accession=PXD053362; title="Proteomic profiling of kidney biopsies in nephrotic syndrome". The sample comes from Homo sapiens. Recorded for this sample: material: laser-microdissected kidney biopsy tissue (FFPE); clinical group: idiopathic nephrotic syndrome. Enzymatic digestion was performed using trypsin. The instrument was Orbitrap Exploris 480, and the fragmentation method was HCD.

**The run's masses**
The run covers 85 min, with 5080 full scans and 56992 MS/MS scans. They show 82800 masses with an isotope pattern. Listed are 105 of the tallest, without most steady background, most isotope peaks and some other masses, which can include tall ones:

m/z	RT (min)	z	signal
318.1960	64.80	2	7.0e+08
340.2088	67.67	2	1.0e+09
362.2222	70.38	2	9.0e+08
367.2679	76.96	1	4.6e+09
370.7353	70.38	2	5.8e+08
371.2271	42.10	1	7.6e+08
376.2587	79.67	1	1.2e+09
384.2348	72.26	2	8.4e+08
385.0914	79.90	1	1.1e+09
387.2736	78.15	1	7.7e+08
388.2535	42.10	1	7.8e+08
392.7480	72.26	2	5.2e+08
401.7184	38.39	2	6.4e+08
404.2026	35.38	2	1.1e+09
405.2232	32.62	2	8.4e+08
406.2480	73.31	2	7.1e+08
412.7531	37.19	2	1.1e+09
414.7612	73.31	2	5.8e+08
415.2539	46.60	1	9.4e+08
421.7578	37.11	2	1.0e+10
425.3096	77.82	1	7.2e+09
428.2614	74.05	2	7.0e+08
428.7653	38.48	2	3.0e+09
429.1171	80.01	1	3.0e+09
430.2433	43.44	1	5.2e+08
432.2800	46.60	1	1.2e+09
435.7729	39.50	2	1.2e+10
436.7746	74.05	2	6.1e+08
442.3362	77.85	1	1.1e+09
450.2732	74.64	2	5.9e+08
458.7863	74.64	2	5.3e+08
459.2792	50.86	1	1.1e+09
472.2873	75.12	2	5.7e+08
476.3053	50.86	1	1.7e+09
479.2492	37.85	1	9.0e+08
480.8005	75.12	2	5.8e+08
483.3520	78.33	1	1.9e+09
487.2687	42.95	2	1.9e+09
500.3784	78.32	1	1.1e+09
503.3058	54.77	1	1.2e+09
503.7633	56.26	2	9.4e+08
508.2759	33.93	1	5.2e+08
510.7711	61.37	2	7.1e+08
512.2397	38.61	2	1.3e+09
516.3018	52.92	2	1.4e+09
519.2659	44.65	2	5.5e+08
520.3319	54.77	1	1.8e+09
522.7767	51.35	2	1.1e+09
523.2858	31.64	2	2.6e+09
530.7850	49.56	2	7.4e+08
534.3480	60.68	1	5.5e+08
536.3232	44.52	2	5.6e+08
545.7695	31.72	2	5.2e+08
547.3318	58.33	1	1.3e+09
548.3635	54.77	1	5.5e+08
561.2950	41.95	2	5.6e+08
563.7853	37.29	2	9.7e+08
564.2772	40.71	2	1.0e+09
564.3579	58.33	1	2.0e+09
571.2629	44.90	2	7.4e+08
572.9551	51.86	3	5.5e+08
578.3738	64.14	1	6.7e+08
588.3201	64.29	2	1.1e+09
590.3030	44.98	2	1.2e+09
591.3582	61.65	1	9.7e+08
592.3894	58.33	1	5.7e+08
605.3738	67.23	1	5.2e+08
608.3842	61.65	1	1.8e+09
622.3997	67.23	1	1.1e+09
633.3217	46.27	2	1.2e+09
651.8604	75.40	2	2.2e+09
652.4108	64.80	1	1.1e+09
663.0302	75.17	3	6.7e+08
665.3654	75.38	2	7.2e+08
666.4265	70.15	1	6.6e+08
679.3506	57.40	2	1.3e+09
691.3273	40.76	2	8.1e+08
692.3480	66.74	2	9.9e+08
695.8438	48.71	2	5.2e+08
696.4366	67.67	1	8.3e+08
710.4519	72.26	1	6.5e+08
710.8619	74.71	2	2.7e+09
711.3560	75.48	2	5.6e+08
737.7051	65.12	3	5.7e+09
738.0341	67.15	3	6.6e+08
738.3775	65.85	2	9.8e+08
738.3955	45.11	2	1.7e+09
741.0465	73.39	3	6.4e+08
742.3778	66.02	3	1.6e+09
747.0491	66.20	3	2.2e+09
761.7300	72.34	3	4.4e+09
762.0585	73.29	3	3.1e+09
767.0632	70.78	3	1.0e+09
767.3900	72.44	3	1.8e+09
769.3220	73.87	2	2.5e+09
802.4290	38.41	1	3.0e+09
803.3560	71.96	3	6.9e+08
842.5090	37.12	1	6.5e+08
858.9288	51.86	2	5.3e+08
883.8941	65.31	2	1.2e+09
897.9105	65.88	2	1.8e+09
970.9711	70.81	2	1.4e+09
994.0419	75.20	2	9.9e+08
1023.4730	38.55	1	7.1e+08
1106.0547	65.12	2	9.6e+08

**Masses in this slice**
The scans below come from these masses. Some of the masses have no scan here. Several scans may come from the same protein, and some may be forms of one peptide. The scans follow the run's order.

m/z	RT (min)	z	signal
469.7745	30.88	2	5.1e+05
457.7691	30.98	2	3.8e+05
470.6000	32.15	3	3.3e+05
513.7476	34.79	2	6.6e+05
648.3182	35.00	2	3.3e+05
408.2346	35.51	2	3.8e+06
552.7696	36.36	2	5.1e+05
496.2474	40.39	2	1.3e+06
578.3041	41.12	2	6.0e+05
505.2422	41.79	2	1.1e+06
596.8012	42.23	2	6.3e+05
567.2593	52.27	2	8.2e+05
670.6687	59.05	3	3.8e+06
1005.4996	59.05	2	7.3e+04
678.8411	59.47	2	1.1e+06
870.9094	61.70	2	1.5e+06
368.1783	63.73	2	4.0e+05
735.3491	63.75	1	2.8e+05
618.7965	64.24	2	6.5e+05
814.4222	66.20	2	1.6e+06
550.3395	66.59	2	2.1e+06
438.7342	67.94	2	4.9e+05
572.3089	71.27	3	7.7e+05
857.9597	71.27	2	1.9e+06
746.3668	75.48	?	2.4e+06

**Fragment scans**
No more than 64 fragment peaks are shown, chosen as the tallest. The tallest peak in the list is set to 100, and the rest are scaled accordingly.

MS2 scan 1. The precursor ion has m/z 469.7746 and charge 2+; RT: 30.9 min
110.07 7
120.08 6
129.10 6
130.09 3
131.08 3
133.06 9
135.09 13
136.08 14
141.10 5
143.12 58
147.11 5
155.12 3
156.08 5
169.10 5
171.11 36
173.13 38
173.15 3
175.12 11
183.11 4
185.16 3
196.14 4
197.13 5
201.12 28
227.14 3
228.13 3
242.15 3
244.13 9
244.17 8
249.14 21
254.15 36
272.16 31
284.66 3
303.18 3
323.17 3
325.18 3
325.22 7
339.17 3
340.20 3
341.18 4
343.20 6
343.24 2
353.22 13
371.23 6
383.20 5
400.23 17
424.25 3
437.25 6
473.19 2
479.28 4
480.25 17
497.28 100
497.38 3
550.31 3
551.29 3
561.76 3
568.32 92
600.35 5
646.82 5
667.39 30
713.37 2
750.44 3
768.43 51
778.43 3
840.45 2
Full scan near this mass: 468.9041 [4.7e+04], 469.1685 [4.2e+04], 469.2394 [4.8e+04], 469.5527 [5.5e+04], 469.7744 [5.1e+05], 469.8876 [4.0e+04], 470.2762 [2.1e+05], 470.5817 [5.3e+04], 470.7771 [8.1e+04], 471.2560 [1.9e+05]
Interpreted peaks: {"y1 +R": 175.12, "y3 +GA": 303.18, "y4 +P": 400.23, "y5 +P": 497.28, "y5 2+": 249.14, "y6 +A": 568.32, "y6 2+": 284.66, "y7 +V": 667.39, "y8 +T": 768.43, "b2 +AV": 171.11, "b3 +T": 272.16, "b4 +V": 371.23, "y4-NH3": 383.20, "y5-NH3": 480.25, "y6-NH3": 551.29, "b3-H2O": 254.15, "b4-H2O": 353.22, "b5-H2O": 424.25, "a2": 143.12, "a3": 244.17, "internal AP-CO": 141.10, "internal AP": 169.10, "internal VT-CO": 173.13, "internal VT-H2O": 183.11, "internal VT": 201.12, "internal APPG": 323.17}
Peptide call: AVTVAPPGAR - 99%

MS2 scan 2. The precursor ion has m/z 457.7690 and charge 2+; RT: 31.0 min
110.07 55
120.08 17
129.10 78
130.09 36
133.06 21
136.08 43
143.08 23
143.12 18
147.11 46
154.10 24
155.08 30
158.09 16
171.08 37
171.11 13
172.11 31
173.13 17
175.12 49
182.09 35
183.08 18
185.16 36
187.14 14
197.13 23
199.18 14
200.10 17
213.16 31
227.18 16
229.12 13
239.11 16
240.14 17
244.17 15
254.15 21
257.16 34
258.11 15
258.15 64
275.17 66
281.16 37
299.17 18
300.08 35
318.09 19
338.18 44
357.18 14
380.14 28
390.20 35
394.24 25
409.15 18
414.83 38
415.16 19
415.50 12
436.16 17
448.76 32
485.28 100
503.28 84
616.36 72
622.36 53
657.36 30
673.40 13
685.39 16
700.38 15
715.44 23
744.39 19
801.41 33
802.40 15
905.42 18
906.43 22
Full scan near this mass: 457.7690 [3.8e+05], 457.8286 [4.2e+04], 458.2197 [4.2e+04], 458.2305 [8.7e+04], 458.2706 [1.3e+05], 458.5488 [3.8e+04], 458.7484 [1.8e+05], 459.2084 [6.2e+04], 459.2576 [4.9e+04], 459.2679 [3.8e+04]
Interpreted peaks: {"y1 +K": 147.11, "y2 +Q": 275.17, "y3 +D": 390.20, "y4 +L": 503.28, "y5 +I": 616.36, "y6 +V": 715.44, "b2 +QA": 200.10, "b3 +V": 299.17, "y1-H2O": 129.10, "y1-NH3": 130.09, "y2-H2O": 257.16, "y2-NH3": 258.15, "b2-H2O": 182.09, "b2-NH3": 183.08, "b3-H2O": 281.16, "b4-H2O": 394.24, "b6-H2O": 622.36, "a2": 172.11, "parent-H2O 2+": 448.76, "internal LDQ": 357.18}
Peptide call: QAVILDQK - 99%

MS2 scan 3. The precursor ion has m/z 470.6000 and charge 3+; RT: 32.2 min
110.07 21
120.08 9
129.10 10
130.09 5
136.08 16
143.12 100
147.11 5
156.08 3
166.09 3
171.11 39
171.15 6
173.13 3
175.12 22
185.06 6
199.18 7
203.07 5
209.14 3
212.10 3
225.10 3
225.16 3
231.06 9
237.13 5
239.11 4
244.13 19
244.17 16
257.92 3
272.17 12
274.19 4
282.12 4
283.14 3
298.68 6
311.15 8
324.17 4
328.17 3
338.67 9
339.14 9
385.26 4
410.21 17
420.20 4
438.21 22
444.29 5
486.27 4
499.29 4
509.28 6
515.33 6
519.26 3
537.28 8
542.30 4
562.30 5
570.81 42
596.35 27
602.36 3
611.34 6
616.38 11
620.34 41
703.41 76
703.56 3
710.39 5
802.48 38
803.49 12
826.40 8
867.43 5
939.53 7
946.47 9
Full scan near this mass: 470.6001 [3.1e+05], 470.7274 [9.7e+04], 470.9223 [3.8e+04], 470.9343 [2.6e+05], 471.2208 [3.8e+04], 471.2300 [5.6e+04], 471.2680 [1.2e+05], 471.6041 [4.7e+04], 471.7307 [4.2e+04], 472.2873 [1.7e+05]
Interpreted peaks: {"y1 +R": 175.12, "y2 +V": 274.19, "y4 +AV": 444.29, "y5 +A": 515.33, "y6 +T": 616.38, "y7 +S": 703.41, "y8 +V": 802.48, "y9 +H": 939.53, "y11 2+ +GS": 542.30, "y12 2+ +G": 570.81, "y13 2+ +V": 620.34, "b2 +AV": 171.11, "y12-NH3 2+": 562.30, "y13-H2O 2+": 611.34, "a2": 143.12, "internal HV-CO": 209.14, "internal SH": 225.10, "internal HV": 237.13, "internal TAA": 244.13, "internal GSH": 282.12, "internal SHV": 324.17, "internal GGSH": 339.14, "imm. H": 110.07}
Peptide call: AVVGGSHVSTAAVVR - 99%

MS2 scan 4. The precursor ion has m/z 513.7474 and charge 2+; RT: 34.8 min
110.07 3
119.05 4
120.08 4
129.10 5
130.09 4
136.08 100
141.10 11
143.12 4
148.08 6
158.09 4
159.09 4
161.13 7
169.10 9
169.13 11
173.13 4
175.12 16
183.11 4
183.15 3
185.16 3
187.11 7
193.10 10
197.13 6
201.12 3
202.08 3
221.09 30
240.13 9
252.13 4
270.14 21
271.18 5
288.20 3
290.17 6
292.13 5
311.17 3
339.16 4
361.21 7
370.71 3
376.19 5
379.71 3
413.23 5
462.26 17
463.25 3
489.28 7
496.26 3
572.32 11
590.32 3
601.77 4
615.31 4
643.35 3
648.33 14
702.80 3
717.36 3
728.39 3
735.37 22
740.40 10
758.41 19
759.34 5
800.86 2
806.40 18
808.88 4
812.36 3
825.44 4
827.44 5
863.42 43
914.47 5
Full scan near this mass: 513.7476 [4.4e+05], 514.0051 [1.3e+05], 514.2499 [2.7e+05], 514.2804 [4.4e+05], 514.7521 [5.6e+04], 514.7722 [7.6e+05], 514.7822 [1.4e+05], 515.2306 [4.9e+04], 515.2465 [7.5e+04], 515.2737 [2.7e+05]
Interpreted peaks: {"y2 +E(+14.02)K": 290.17, "y3 +A": 361.21, "y4 +T": 462.26, "y5 +W": 648.33, "y6 +S": 735.37, "y7 +A": 806.40, "y8 +G": 863.42, "b2 +YG": 221.09, "b3 +A": 292.13, "y1-H2O": 129.10, "y1-NH3": 130.09, "y6-H2O": 717.36, "a2": 193.10, "imm. Y": 136.08, "imm. W": 159.09}
Peptide call: YGASWTAE(+14.02)K - 60%; alternatively YGASWTAEK(+14.02) - 30%

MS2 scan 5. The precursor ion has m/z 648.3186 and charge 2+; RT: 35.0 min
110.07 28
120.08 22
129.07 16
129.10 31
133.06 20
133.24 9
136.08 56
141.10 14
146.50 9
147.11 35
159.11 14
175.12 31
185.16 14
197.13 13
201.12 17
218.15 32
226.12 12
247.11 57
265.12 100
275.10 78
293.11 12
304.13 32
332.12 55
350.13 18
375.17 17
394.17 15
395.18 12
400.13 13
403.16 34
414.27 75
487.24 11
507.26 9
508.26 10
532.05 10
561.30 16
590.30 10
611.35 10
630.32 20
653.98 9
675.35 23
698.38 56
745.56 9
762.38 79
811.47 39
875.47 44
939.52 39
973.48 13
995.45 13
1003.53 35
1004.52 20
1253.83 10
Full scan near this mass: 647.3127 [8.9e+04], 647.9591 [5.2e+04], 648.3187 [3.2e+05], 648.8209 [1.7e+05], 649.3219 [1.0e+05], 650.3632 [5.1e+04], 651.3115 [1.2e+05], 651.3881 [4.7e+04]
Interpreted peaks: {"y1 +K": 147.11, "y2 +A": 218.15, "y4 +PV": 414.27, "y5 +M(+15.99)": 561.30, "y6 +N": 675.35, "y7 +S": 762.38, "y8 +L": 875.47, "y10 +GA": 1003.53, "b2 +EY": 293.11, "b3 +G": 350.13, "y1-H2O": 129.10, "y2-NH3": 201.12, "y6-CH4SO": 611.35, "y7-CH4SO": 698.38, "y8-CH4SO": 811.47, "y10-CH4SO": 939.52, "b2-H2O": 275.10, "b3-H2O": 332.12, "b4-H2O": 403.16, "a2": 265.12, "internal GA": 129.07, "internal PV": 197.13, "imm. Y": 136.08}
Peptide call: EYGALSNM(+15.99)PVAK - 99%

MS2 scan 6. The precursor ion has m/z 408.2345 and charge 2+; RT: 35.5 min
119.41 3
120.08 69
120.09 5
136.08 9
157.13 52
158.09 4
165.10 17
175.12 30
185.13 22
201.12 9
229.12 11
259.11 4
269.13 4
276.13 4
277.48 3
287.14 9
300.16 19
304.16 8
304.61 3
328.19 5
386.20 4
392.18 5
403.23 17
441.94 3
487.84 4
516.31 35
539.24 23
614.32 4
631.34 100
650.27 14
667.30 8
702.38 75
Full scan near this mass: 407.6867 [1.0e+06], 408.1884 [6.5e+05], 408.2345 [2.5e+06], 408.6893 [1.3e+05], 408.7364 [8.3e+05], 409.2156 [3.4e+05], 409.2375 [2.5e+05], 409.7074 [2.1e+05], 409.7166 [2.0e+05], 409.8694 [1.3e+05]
Interpreted peaks: {"y1 +R": 175.12, "y2 +E": 304.16, "y3 +V": 403.23, "y4 +L": 516.31, "y5 +D": 631.34, "y6 +A": 702.38, "b2 +LA": 185.13, "b3 +D": 300.16, "y1-NH3": 158.09, "y2-NH3": 287.14, "y3-NH3": 386.20, "y5-NH3": 614.32, "a2": 157.13, "internal DL-CO": 201.12, "internal DL": 229.12, "internal DLV": 328.19}
Peptide call: LADLVER - 99%

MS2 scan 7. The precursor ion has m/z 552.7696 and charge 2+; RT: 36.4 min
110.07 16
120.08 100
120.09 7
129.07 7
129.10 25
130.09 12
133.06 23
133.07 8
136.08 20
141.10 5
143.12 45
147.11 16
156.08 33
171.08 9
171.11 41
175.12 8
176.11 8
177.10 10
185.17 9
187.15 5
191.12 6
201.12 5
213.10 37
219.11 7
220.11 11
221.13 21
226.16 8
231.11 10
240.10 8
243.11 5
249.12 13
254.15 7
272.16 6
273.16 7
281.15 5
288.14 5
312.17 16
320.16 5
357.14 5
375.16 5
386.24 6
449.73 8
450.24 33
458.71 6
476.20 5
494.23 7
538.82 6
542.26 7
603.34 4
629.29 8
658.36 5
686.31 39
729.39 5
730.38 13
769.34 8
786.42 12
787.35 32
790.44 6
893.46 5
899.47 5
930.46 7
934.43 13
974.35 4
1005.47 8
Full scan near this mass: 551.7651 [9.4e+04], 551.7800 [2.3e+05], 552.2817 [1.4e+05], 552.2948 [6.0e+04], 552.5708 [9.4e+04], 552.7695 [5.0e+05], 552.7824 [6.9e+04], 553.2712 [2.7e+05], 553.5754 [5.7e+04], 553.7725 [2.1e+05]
Interpreted peaks: {"y1 +H": 156.08, "y2 +G": 213.10, "y3 +V": 312.17, "y5 +TE": 542.26, "y6 +S": 629.29, "y7 +G": 686.31, "y8 +T": 787.35, "y9 +F": 934.43, "y10 +A": 1005.47, "b2 +VA": 171.11, "y8-H2O": 769.34, "y9-H2O 2+": 458.71, "y10-H2O 2+": 494.23, "a2": 143.12, "internal AF-CO": 191.12, "internal AF": 219.11, "internal FT-CO": 221.13, "internal FT-H2O": 231.11, "internal FT": 249.12, "internal AFT": 320.16, "imm. H": 110.07, "imm. F": 120.08}
Peptide call: VAFTGSTEVGH - 99%

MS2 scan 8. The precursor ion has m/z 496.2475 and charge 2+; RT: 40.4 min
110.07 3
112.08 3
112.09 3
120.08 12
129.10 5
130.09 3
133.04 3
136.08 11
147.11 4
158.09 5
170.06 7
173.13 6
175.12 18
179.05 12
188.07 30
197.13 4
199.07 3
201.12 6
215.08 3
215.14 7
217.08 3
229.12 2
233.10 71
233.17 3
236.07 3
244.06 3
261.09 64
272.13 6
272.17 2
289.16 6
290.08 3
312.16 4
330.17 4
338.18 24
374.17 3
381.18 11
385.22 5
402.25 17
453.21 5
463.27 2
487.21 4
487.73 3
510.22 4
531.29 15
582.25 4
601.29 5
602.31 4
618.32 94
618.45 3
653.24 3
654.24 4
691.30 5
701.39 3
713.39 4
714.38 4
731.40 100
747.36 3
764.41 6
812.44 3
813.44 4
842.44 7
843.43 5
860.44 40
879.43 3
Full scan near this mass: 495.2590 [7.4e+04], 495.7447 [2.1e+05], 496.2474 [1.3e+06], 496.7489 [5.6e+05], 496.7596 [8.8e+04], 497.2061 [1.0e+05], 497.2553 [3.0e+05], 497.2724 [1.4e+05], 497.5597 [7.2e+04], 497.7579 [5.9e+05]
Interpreted peaks: {"y1 +R": 175.12, "y5": 531.29, "y6 +S": 618.32, "y7 +L": 731.40, "y8 +E": 860.44, "b2 +ME": 261.09, "b3 +L": 374.17, "y1-NH3": 158.09, "y6-NH3": 601.29, "y7-H2O": 713.39, "y7-NH3": 714.38, "y8-H2O": 842.44, "a2": 233.10, "parent-NH3 2+": 487.73, "internal LS-CO": 173.13, "internal LS": 201.12, "internal ELS-H2O": 312.16, "internal ELS": 330.17, "imm. R-NH3": 112.09}
Peptide call: MELSAVGER - 98%

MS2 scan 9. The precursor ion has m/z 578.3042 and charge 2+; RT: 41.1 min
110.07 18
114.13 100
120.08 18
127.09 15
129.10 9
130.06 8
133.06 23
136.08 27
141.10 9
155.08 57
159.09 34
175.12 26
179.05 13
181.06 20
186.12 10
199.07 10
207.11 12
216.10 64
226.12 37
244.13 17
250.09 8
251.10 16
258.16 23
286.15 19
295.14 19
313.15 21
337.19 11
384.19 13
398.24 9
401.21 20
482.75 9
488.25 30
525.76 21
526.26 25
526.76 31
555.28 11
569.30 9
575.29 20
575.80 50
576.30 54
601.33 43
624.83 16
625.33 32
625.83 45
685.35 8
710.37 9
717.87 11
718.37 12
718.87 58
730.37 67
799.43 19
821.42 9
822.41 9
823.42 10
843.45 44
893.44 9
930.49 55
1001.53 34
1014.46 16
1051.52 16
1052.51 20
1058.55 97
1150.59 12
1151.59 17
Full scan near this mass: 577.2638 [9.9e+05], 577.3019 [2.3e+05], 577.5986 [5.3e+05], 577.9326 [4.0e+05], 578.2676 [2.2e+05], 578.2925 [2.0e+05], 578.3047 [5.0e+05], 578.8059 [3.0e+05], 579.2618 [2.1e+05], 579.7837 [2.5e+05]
Interpreted peaks: {"y1 +R": 175.12, "y3 +PE": 401.21, "y4 +S": 488.25, "y5 +L": 601.33, "y6 +E": 730.37, "y7 +L": 843.45, "y8 +S": 930.49, "y9 +A": 1001.53, "y10 +G": 1058.55, "b2 +PG": 155.08, "b3 +A": 226.12, "b4 +S": 313.15, "b6 +LE": 555.28, "y3-NH3": 384.19, "b4-H2O": 295.14, "a2": 127.09, "parent-H2O 2+": 569.30, "internal GAS": 216.10}
Peptide call: PGASLELSPER - 99%

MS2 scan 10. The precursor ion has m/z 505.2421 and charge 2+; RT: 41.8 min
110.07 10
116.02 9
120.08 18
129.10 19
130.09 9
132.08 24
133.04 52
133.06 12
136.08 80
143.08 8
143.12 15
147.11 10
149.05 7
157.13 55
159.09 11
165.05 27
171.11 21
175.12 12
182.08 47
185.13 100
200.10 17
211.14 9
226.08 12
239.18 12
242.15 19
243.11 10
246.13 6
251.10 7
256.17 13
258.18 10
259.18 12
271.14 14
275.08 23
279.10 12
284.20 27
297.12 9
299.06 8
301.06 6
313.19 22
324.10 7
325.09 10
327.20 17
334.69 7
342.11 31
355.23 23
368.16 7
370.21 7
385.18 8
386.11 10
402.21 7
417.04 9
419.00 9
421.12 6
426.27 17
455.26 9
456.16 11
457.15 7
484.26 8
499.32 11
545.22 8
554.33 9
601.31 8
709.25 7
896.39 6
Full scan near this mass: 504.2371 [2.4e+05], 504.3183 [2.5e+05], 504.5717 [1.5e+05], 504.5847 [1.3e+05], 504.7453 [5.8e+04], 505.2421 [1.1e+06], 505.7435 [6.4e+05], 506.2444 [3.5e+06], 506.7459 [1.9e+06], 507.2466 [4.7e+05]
Interpreted peaks: {"y1 +Y": 182.08, "y2 +C(+57.02)": 342.11, "y3 +N": 456.16, "y8": 896.39, "b2 +IA": 185.13, "b3 +V": 284.20, "b4 +A": 355.23, "b5 +A": 426.27, "b6 +Q": 554.33, "y2-H2O": 324.10, "y6-NH3": 709.25, "a2": 157.13, "internal AVA": 242.15, "internal AAQ": 271.14, "internal AVAA": 313.19, "internal VAAQ": 370.21, "internal AAQN": 385.18, "imm. C(cam)": 133.04, "imm. Y": 136.08}
Peptide call: IAVAAQNC(+57.02)Y - 99%

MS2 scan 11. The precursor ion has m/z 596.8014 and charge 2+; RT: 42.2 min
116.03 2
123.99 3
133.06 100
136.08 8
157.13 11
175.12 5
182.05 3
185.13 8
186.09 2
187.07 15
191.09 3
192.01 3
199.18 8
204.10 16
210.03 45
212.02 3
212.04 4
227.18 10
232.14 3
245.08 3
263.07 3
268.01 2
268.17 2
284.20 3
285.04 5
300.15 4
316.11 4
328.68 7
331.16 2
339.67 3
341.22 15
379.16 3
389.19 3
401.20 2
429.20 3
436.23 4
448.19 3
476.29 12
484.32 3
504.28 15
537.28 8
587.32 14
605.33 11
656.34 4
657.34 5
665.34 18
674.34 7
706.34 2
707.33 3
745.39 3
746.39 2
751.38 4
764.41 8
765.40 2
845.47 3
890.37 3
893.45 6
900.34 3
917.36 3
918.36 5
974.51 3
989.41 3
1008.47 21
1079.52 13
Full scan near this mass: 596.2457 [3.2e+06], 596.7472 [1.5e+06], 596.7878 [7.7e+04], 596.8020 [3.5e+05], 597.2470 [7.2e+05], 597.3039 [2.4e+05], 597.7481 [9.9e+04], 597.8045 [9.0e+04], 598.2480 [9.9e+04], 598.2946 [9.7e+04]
Interpreted peaks: {"y1 +R": 175.12, "y2 +G": 232.14, "y4 +GF": 436.23, "y5 +T": 537.28, "y6 +Q": 665.34, "y7 +V": 764.41, "y8 +E": 893.45, "y9 +D": 1008.47, "y10 +A": 1079.52, "b2 +IA": 185.13, "b3 +D": 300.15, "b4 +E": 429.20, "y7-H2O": 746.39, "a2": 157.13, "a4": 401.20, "internal ADE": 316.11}
Peptide call: IADEVQTGFGR - 99%

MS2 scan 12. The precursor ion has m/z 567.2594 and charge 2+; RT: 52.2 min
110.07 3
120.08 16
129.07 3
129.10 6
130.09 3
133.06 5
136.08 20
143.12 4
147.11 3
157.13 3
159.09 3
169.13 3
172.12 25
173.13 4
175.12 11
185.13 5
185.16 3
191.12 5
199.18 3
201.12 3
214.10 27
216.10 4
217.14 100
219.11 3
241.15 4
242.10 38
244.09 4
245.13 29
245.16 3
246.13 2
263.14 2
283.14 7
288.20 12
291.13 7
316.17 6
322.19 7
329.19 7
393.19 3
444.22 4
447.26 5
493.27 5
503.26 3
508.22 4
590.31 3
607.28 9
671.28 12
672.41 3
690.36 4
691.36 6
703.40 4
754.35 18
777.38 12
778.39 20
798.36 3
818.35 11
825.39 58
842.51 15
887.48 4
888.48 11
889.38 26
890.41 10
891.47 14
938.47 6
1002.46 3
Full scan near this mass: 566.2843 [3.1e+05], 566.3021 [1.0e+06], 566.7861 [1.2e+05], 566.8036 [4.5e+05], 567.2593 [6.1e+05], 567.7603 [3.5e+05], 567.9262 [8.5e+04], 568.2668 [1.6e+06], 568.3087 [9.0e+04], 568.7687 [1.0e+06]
Interpreted peaks: {"y1 +R": 175.12, "y3 +M(+15.99)A": 393.19, "y4 +D": 508.22, "y5 +Y": 671.28, "y6 +F": 818.35, "y7 +A": 889.38, "y8 +I": 1002.46, "b2 +MI": 245.13, "b3 +A": 316.17, "y3-CH4SO": 329.19, "y4-CH4SO": 444.22, "y5-CH4SO": 607.28, "y6-CH4SO": 754.35, "y7-CH4SO": 825.39, "y8-CH4SO": 938.47, "a2": 217.14, "imm. F": 120.08, "imm. Y": 136.08}
Peptide call: MIAFYDM(+15.99)AR - 99%

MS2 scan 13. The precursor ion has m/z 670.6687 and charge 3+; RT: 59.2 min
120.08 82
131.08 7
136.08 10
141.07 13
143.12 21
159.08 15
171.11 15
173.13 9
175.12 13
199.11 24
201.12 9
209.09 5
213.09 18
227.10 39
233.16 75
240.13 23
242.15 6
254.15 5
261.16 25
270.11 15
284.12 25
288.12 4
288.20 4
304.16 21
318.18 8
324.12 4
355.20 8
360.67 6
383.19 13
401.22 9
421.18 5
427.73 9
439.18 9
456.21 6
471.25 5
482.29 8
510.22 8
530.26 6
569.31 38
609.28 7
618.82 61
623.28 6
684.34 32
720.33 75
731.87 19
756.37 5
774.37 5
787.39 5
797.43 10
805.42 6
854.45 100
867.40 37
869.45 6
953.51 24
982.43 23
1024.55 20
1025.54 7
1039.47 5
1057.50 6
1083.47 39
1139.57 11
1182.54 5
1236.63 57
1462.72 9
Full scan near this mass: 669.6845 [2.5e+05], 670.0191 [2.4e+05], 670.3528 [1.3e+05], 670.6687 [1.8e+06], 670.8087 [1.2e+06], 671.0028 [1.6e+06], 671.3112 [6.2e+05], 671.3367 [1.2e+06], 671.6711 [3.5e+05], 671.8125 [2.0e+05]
Interpreted peaks: {"y1 +R": 175.12, "y2 +I": 288.20, "y4 +GH": 482.29, "y5 +S": 569.31, "y6 +D": 684.34, "y7 +L": 797.43, "y8 +G": 854.45, "y8 2+": 427.73, "y9 +V": 953.51, "y10 +A": 1024.55, "y11 +D": 1139.57, "y12 +P": 1236.63, "y12 2+": 618.82, "y14 +PE": 1462.72, "y14 2+": 731.87, "b2 +FL": 261.16, "b3 +G": 318.18, "b7": 774.37, "y15-H2O 2+": 787.39, "b4-H2O": 401.22, "b5-H2O": 530.26, "b10-H2O": 1039.47, "a2": 233.16, "internal GT-CO": 131.08, "internal GT-H2O": 141.07, "internal LG-CO": 143.12, "internal GT": 159.08, "internal LG": 171.11, "internal EP-CO": 199.11, "internal EP-H2O": 209.09, "internal PD": 213.09, "internal EP": 227.10, "internal GTE-H2O": 270.11, "internal PDA": 284.12, "internal GTE": 288.12, "internal PDAV": 383.19, "internal PEPD": 439.18, "internal PEPDA": 510.22, "internal PEPDAV": 609.28, "imm. F": 120.08}
Peptide call: FLGTEPEPDAVGLDSGHIR - 99%

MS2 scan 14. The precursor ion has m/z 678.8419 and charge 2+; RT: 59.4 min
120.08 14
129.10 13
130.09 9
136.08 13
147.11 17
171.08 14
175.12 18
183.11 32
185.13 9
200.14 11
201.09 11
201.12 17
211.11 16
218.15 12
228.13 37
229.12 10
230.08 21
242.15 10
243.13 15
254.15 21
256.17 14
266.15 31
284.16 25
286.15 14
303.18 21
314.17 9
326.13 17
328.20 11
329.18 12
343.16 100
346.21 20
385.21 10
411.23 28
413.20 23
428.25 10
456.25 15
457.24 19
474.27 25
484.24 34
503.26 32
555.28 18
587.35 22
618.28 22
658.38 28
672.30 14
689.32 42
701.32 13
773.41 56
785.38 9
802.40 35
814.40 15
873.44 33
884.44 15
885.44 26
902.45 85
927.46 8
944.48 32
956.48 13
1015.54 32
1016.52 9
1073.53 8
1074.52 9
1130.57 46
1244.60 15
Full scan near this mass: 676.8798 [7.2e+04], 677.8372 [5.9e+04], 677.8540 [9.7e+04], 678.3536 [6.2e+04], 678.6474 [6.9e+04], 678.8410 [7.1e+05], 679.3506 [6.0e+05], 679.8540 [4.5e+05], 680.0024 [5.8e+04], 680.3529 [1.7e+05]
Interpreted peaks: {"y1 +R": 175.12, "y2 +Q": 303.18, "y4 +AE": 503.26, "y5 +D": 618.28, "y6 +A": 689.32, "y7 +I": 802.40, "y8 +A": 873.44, "y9 +T(-18.01)": 956.48, "b5": 484.24, "b6 +A": 555.28, "y2-NH3": 286.15, "y6-NH3": 672.30, "y7-NH3": 785.38, "b3-H2O": 254.15, "internal AIA": 256.17, "internal SLET(-18.01)": 413.20}
Peptide call: ASLET(-18.01)AIADAEQR - 80%; alternatively AS(-18.01)LETAIADAEQR - 5%

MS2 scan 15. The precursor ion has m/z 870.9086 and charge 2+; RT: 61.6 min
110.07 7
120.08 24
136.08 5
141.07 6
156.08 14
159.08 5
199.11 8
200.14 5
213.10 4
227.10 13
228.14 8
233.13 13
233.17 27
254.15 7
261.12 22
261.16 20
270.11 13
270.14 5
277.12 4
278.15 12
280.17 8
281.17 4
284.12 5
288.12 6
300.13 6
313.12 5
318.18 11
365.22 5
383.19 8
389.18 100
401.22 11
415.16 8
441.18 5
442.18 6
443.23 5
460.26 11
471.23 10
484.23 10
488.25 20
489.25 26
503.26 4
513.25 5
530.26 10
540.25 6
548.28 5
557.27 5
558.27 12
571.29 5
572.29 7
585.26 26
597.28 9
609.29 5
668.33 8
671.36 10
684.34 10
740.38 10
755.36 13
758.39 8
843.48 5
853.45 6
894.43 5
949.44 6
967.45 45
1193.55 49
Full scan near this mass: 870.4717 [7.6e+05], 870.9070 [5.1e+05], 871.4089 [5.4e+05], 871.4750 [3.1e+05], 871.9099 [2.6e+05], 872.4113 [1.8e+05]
Against scan 13, this peptide measures about 269.18 Da lighter. Shared peaks include scan 13's b2 and b3. Moved by the same mass: that scan's y5 to 300.13 (y3 here), y6 to 415.16 (y4 here), y8 to 585.26 (y6 here), y9 to 684.34 (y7 here), y10 to 755.36 (y8 here).
Interpreted peaks: {"y1 +H": 156.08, "y2 +G": 213.10, "y3 +S": 300.13, "y4 +D": 415.16, "y6 +GL": 585.26, "y7 +V": 684.34, "y8 +A": 755.36, "y10 +PD": 967.45, "y10 2+": 484.23, "y12 +PE": 1193.55, "y12 2+": 597.28, "b2 +FL": 261.16, "b3 +G": 318.18, "b5 +TE": 548.28, "y10-H2O": 949.44, "b4-H2O": 401.22, "b5-H2O": 530.26, "a2": 233.17, "internal GT-H2O": 141.07, "internal GT": 159.08, "internal EP-CO": 199.11, "internal EP": 227.10, "internal AVG": 228.14, "internal GTE-H2O": 270.11, "internal PDA": 284.12, "internal GTE": 288.12, "internal PDAV": 383.19, "internal PEPDAV": 609.29, "imm. H": 110.07, "imm. F": 120.08}
Peptide call: FLGTEPEPDAVGLDSGH - 99%

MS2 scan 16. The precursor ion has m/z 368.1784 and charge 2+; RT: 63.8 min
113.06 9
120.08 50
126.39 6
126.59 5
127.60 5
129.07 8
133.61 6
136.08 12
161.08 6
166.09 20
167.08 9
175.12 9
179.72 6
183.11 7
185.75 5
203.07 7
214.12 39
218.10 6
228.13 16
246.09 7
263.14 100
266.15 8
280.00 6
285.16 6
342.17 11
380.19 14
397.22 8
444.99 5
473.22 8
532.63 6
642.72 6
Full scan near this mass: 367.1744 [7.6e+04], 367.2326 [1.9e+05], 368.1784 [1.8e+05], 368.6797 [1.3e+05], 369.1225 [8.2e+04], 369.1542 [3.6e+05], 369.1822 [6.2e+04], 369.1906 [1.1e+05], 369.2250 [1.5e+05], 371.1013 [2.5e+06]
Interpreted peaks: {"y1 +F": 166.09, "y2 +P": 263.14, "b2 +GA": 129.07, "b3 +V": 228.13, "b4 +N": 342.17, "b5 +M": 473.22, "internal VN": 214.12, "internal NM-CO": 218.10, "internal NM": 246.09, "imm. F": 120.08}
Peptide call: GAVNMPF - 95%

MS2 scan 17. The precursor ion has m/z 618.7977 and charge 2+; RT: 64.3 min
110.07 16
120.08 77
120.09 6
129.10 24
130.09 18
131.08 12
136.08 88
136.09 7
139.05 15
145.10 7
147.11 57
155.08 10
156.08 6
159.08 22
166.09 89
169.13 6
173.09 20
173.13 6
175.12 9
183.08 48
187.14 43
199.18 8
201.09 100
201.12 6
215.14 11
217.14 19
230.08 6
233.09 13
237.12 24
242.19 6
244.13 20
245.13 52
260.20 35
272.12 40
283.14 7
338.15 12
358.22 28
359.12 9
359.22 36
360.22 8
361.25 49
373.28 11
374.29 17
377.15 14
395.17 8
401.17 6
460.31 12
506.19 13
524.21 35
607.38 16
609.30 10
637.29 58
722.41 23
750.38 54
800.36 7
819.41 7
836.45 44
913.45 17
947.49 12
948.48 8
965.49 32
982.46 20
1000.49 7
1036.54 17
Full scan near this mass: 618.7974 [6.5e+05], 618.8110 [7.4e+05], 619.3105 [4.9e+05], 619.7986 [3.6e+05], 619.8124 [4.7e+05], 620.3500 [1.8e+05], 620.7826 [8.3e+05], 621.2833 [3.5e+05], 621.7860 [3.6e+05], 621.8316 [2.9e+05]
Interpreted peaks: {"y1 +F": 166.09, "y2 +A": 237.12, "b2 +EA": 201.09, "b3 +H": 338.15, "b4 +G": 395.17, "b5 +E": 524.21, "b6 +I": 637.29, "b7 +L": 750.38, "b8 +Y": 913.45, "b9 +S": 1000.49, "b2-H2O": 183.08, "b9-H2O": 982.46, "a2": 173.09, "a6": 609.30, "internal SA-CO": 131.08, "internal SA": 159.08, "imm. H": 110.07, "imm. F": 120.08, "imm. Y": 136.08}
Peptide call: EAHGEILYSAF - 99%

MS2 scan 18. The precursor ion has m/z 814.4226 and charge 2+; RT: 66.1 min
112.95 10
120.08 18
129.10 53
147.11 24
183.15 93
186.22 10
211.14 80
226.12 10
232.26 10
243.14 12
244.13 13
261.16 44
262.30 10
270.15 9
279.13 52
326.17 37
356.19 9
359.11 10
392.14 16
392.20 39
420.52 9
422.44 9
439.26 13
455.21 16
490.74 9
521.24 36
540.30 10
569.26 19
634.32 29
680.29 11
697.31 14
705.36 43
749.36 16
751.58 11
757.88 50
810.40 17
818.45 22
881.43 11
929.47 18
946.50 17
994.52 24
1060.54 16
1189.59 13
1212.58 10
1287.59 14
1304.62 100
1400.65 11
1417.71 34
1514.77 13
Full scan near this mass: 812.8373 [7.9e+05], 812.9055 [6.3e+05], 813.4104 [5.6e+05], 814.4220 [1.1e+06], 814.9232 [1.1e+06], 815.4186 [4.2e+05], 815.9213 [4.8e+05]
Interpreted peaks: {"y1 +K": 147.11, "y2 +N": 261.16, "y3 +M": 392.20, "y4 +E": 521.24, "y5 +L": 634.32, "y6 +A": 705.36, "y7 +L": 818.45, "y8 +Q": 946.50, "y9 +N": 1060.54, "y10 +E": 1189.59, "y11 +D": 1304.62, "y12 +I": 1417.71, "y13 +P": 1514.77, "y13 2+": 757.88, "b2 +LP": 211.14, "b4 +ID": 439.26, "b7 +ENQ": 810.40, "b9 +LA": 994.52, "y1-H2O": 129.10, "y2-NH3": 244.13, "y8-NH3": 929.47, "y11-NH3": 1287.59, "y12-NH3": 1400.65, "y13-NH3 2+": 749.36, "a2": 183.15, "internal LE": 243.14, "internal PID": 326.17, "internal NQL": 356.19, "internal PIDE": 455.21, "internal PIDEN": 569.26, "internal PIDENQ": 697.31}
Peptide call: LPIDENQLALEMNK - 99%

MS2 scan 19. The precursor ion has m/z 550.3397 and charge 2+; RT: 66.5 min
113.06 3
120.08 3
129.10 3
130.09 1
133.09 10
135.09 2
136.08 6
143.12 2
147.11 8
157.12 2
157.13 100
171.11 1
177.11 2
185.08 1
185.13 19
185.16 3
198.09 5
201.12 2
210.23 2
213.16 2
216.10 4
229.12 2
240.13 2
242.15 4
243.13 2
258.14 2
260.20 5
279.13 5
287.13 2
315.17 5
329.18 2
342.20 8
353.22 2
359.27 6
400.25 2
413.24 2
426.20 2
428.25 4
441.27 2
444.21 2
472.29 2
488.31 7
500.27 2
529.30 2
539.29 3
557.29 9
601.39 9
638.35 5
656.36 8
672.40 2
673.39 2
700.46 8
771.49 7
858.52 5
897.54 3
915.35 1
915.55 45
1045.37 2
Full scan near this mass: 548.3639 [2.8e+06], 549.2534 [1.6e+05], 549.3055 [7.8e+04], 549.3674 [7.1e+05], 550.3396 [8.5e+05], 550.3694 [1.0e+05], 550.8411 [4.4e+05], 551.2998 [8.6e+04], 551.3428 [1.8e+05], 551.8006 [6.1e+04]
Interpreted peaks: {"y1 +K": 147.11, "y2 +I": 260.20, "y3 +V": 359.27, "y4 +E": 488.31, "y5 +L": 601.39, "y6 +V": 700.46, "y7 +A": 771.49, "y8 +S": 858.52, "y9 +G": 915.55, "b2 +AI": 185.13, "b3 +G": 242.15, "b4 +S": 329.18, "y1-H2O": 129.10, "y1-NH3": 130.09, "y9-H2O": 897.54, "a2": 157.13, "internal IG-CO": 143.12, "internal IG": 171.11, "internal VL-CO": 185.16, "internal GSA-H2O": 198.09, "internal EV-CO": 201.12, "internal VL": 213.16, "internal GSA": 216.10, "internal EV": 229.12, "internal LE": 243.13, "internal IGS": 258.14, "internal GSAV": 315.17, "internal VLE": 342.20, "internal AVLE": 413.24, "internal VLEV": 441.27}
Peptide call: AIGSAVLEVIK - 99%

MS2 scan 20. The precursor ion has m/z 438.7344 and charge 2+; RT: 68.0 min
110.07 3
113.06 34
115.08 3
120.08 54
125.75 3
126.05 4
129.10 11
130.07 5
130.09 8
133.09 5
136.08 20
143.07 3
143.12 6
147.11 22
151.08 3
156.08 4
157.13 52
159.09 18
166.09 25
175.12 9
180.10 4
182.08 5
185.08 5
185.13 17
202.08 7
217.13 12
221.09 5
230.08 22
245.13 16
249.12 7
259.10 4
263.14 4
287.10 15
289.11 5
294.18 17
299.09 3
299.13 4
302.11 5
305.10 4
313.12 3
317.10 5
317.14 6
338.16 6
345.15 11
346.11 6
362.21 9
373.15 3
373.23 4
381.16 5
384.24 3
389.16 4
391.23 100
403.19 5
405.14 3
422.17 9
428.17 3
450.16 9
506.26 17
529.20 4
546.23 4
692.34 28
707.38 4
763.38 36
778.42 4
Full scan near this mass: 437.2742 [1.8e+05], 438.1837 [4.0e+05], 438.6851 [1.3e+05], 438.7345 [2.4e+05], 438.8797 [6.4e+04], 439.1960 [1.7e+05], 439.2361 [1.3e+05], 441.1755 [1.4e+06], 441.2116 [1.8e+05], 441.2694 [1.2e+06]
Interpreted peaks: {"y1 +K": 147.11, "y2 +F": 294.18, "y3 +P": 391.23, "y4 +D": 506.26, "y5 +W": 692.34, "y6 +A": 763.38, "b2 +LA": 185.13, "y1-H2O": 129.10, "y1-NH3": 130.09, "y3-H2O": 373.23, "y5-NH3 2+": 338.16, "a2": 157.13, "internal PF-CO": 217.13, "internal PF": 245.13, "internal WD": 302.11, "internal AWD": 373.15, "internal WDPF": 546.23, "imm. F": 120.08, "imm. W": 159.09}
Peptide call: LAWDPFK - 99%

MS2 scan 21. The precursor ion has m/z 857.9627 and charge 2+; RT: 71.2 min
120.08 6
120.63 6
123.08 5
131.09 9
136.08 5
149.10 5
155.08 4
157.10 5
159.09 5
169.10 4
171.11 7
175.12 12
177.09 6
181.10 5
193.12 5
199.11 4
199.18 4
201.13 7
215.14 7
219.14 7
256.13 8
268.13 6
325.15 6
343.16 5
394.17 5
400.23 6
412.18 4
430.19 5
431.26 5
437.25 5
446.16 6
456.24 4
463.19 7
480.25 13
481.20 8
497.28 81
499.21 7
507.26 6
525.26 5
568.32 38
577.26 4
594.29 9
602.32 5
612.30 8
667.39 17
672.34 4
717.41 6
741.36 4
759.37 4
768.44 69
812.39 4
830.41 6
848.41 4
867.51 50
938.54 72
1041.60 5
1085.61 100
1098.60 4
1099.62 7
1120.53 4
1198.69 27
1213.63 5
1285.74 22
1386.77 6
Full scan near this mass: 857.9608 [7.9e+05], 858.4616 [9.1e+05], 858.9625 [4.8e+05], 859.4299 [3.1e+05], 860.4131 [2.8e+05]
Relative to scan 1, the neutral mass is about 776.38 Da heavier. Recurring here: scan 1's y1, y4, y5, y6, y7 and y8.
Interpreted peaks: {"y1 +R": 175.12, "y4 +PGA": 400.23, "y5 +P": 497.28, "y6 +A": 568.32, "y7 +V": 667.39, "y8 +T": 768.44, "y9 +V": 867.51, "y10 +A": 938.54, "y11 +F": 1085.61, "y12 +L": 1198.69, "y13 +S": 1285.74, "y14 +T": 1386.77, "b5": 430.19, "b9": 848.41, "y5-NH3": 480.25, "b5-H2O": 412.18, "b6-H2O": 499.21, "b7-H2O": 612.30, "b8-H2O": 759.37, "b9-H2O": 830.41, "internal GP": 155.08, "internal AV": 171.11, "internal PT-H2O": 181.10, "internal PT": 199.11, "internal SL": 201.13, "internal GPT": 256.13, "internal SGPT": 343.16, "imm. F": 120.08}
Peptide call: SSGPTSLFAVTVAPPGAR - 99%

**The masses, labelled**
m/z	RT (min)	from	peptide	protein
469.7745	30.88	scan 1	AVTVAPPGAR	HNRNPU
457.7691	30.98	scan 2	QAVILDQK	VIL1
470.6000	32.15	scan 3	AVVGGSHVSTAAVVR	LDHD
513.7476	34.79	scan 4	YGASWTAE(+14.02)K (site uncertain)	MME
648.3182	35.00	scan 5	EYGALSNM(+15.99)PVAK	ENPEP
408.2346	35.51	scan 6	LADLVER	ALDH1B1 (or a close relative)
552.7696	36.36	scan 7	VAFTGSTEVGH	ALDH1B1
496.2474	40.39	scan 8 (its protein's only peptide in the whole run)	MELSAVGER	CBX6 (or a close relative) (rests on one peptide)
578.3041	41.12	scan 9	PGASLELSPER	PRODH2
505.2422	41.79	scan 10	IAVAAQNC(+57.02)Y	TPI1
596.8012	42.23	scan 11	IADEVQTGFGR	AGXT2
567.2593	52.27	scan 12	MIAFYDM(+15.99)AR	ATP6V1A
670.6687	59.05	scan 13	FLGTEPEPDAVGLDSGHIR	TST
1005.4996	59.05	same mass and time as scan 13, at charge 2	FLGTEPEPDAVGLDSGHIR	TST
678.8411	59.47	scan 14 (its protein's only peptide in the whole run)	ASLET(-18.01)AIADAEQR (site uncertain)	KRT74 (or a close relative), a contaminant (rests on one peptide)
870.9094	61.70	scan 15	FLGTEPEPDAVGLDSGH	TST
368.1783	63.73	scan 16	GAVNMPF	TST
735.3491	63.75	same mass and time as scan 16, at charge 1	GAVNMPF	TST
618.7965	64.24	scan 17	EAHGEILYSAF	ALDH5A1
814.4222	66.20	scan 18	LPIDENQLALEMNK	MME
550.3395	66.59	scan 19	AIGSAVLEVIK	AGXT2
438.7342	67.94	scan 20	LAWDPFK	VIL1
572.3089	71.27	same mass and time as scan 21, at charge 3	SSGPTSLFAVTVAPPGAR	HNRNPU
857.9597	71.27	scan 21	SSGPTSLFAVTVAPPGAR	HNRNPU
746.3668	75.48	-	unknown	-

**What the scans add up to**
- Scans 1 and 21: 2 peptides of Heterogeneous nuclear ribonucleoprotein U (HNRNPU, Q00839). These scans cover residues 187-204 of its 825 residues.
- Scans 2 and 20: 2 peptides of Villin-1 (VIL1, P09327). These scans cover residues 462-469 and 712-718 of its 827 residues.
- Scans 4 and 18: 2 peptides of Neprilysin (MME, P08473). These scans cover residues 178-186 and 262-275 of its 750 residues.
- Scans 6 and 7: 2 peptides of Aldehyde dehydrogenase X, mitochondrial (ALDH1B1, P30837). These scans cover residues 108-114 and 258-268 of its 517 residues. 1 of the peptides could also come from a close relative.
- Scans 11 and 19: 2 peptides of Alanine--glyoxylate aminotransferase 2, mitochondrial (AGXT2, Q9BYV1). These scans cover residues 318-328 and 389-399 of its 514 residues.
- Scans 13, 15 and 16: 3 peptides of Thiosulfate sulfurtransferase (TST, Q16762). These scans cover residues 188-213 of its 297 residues.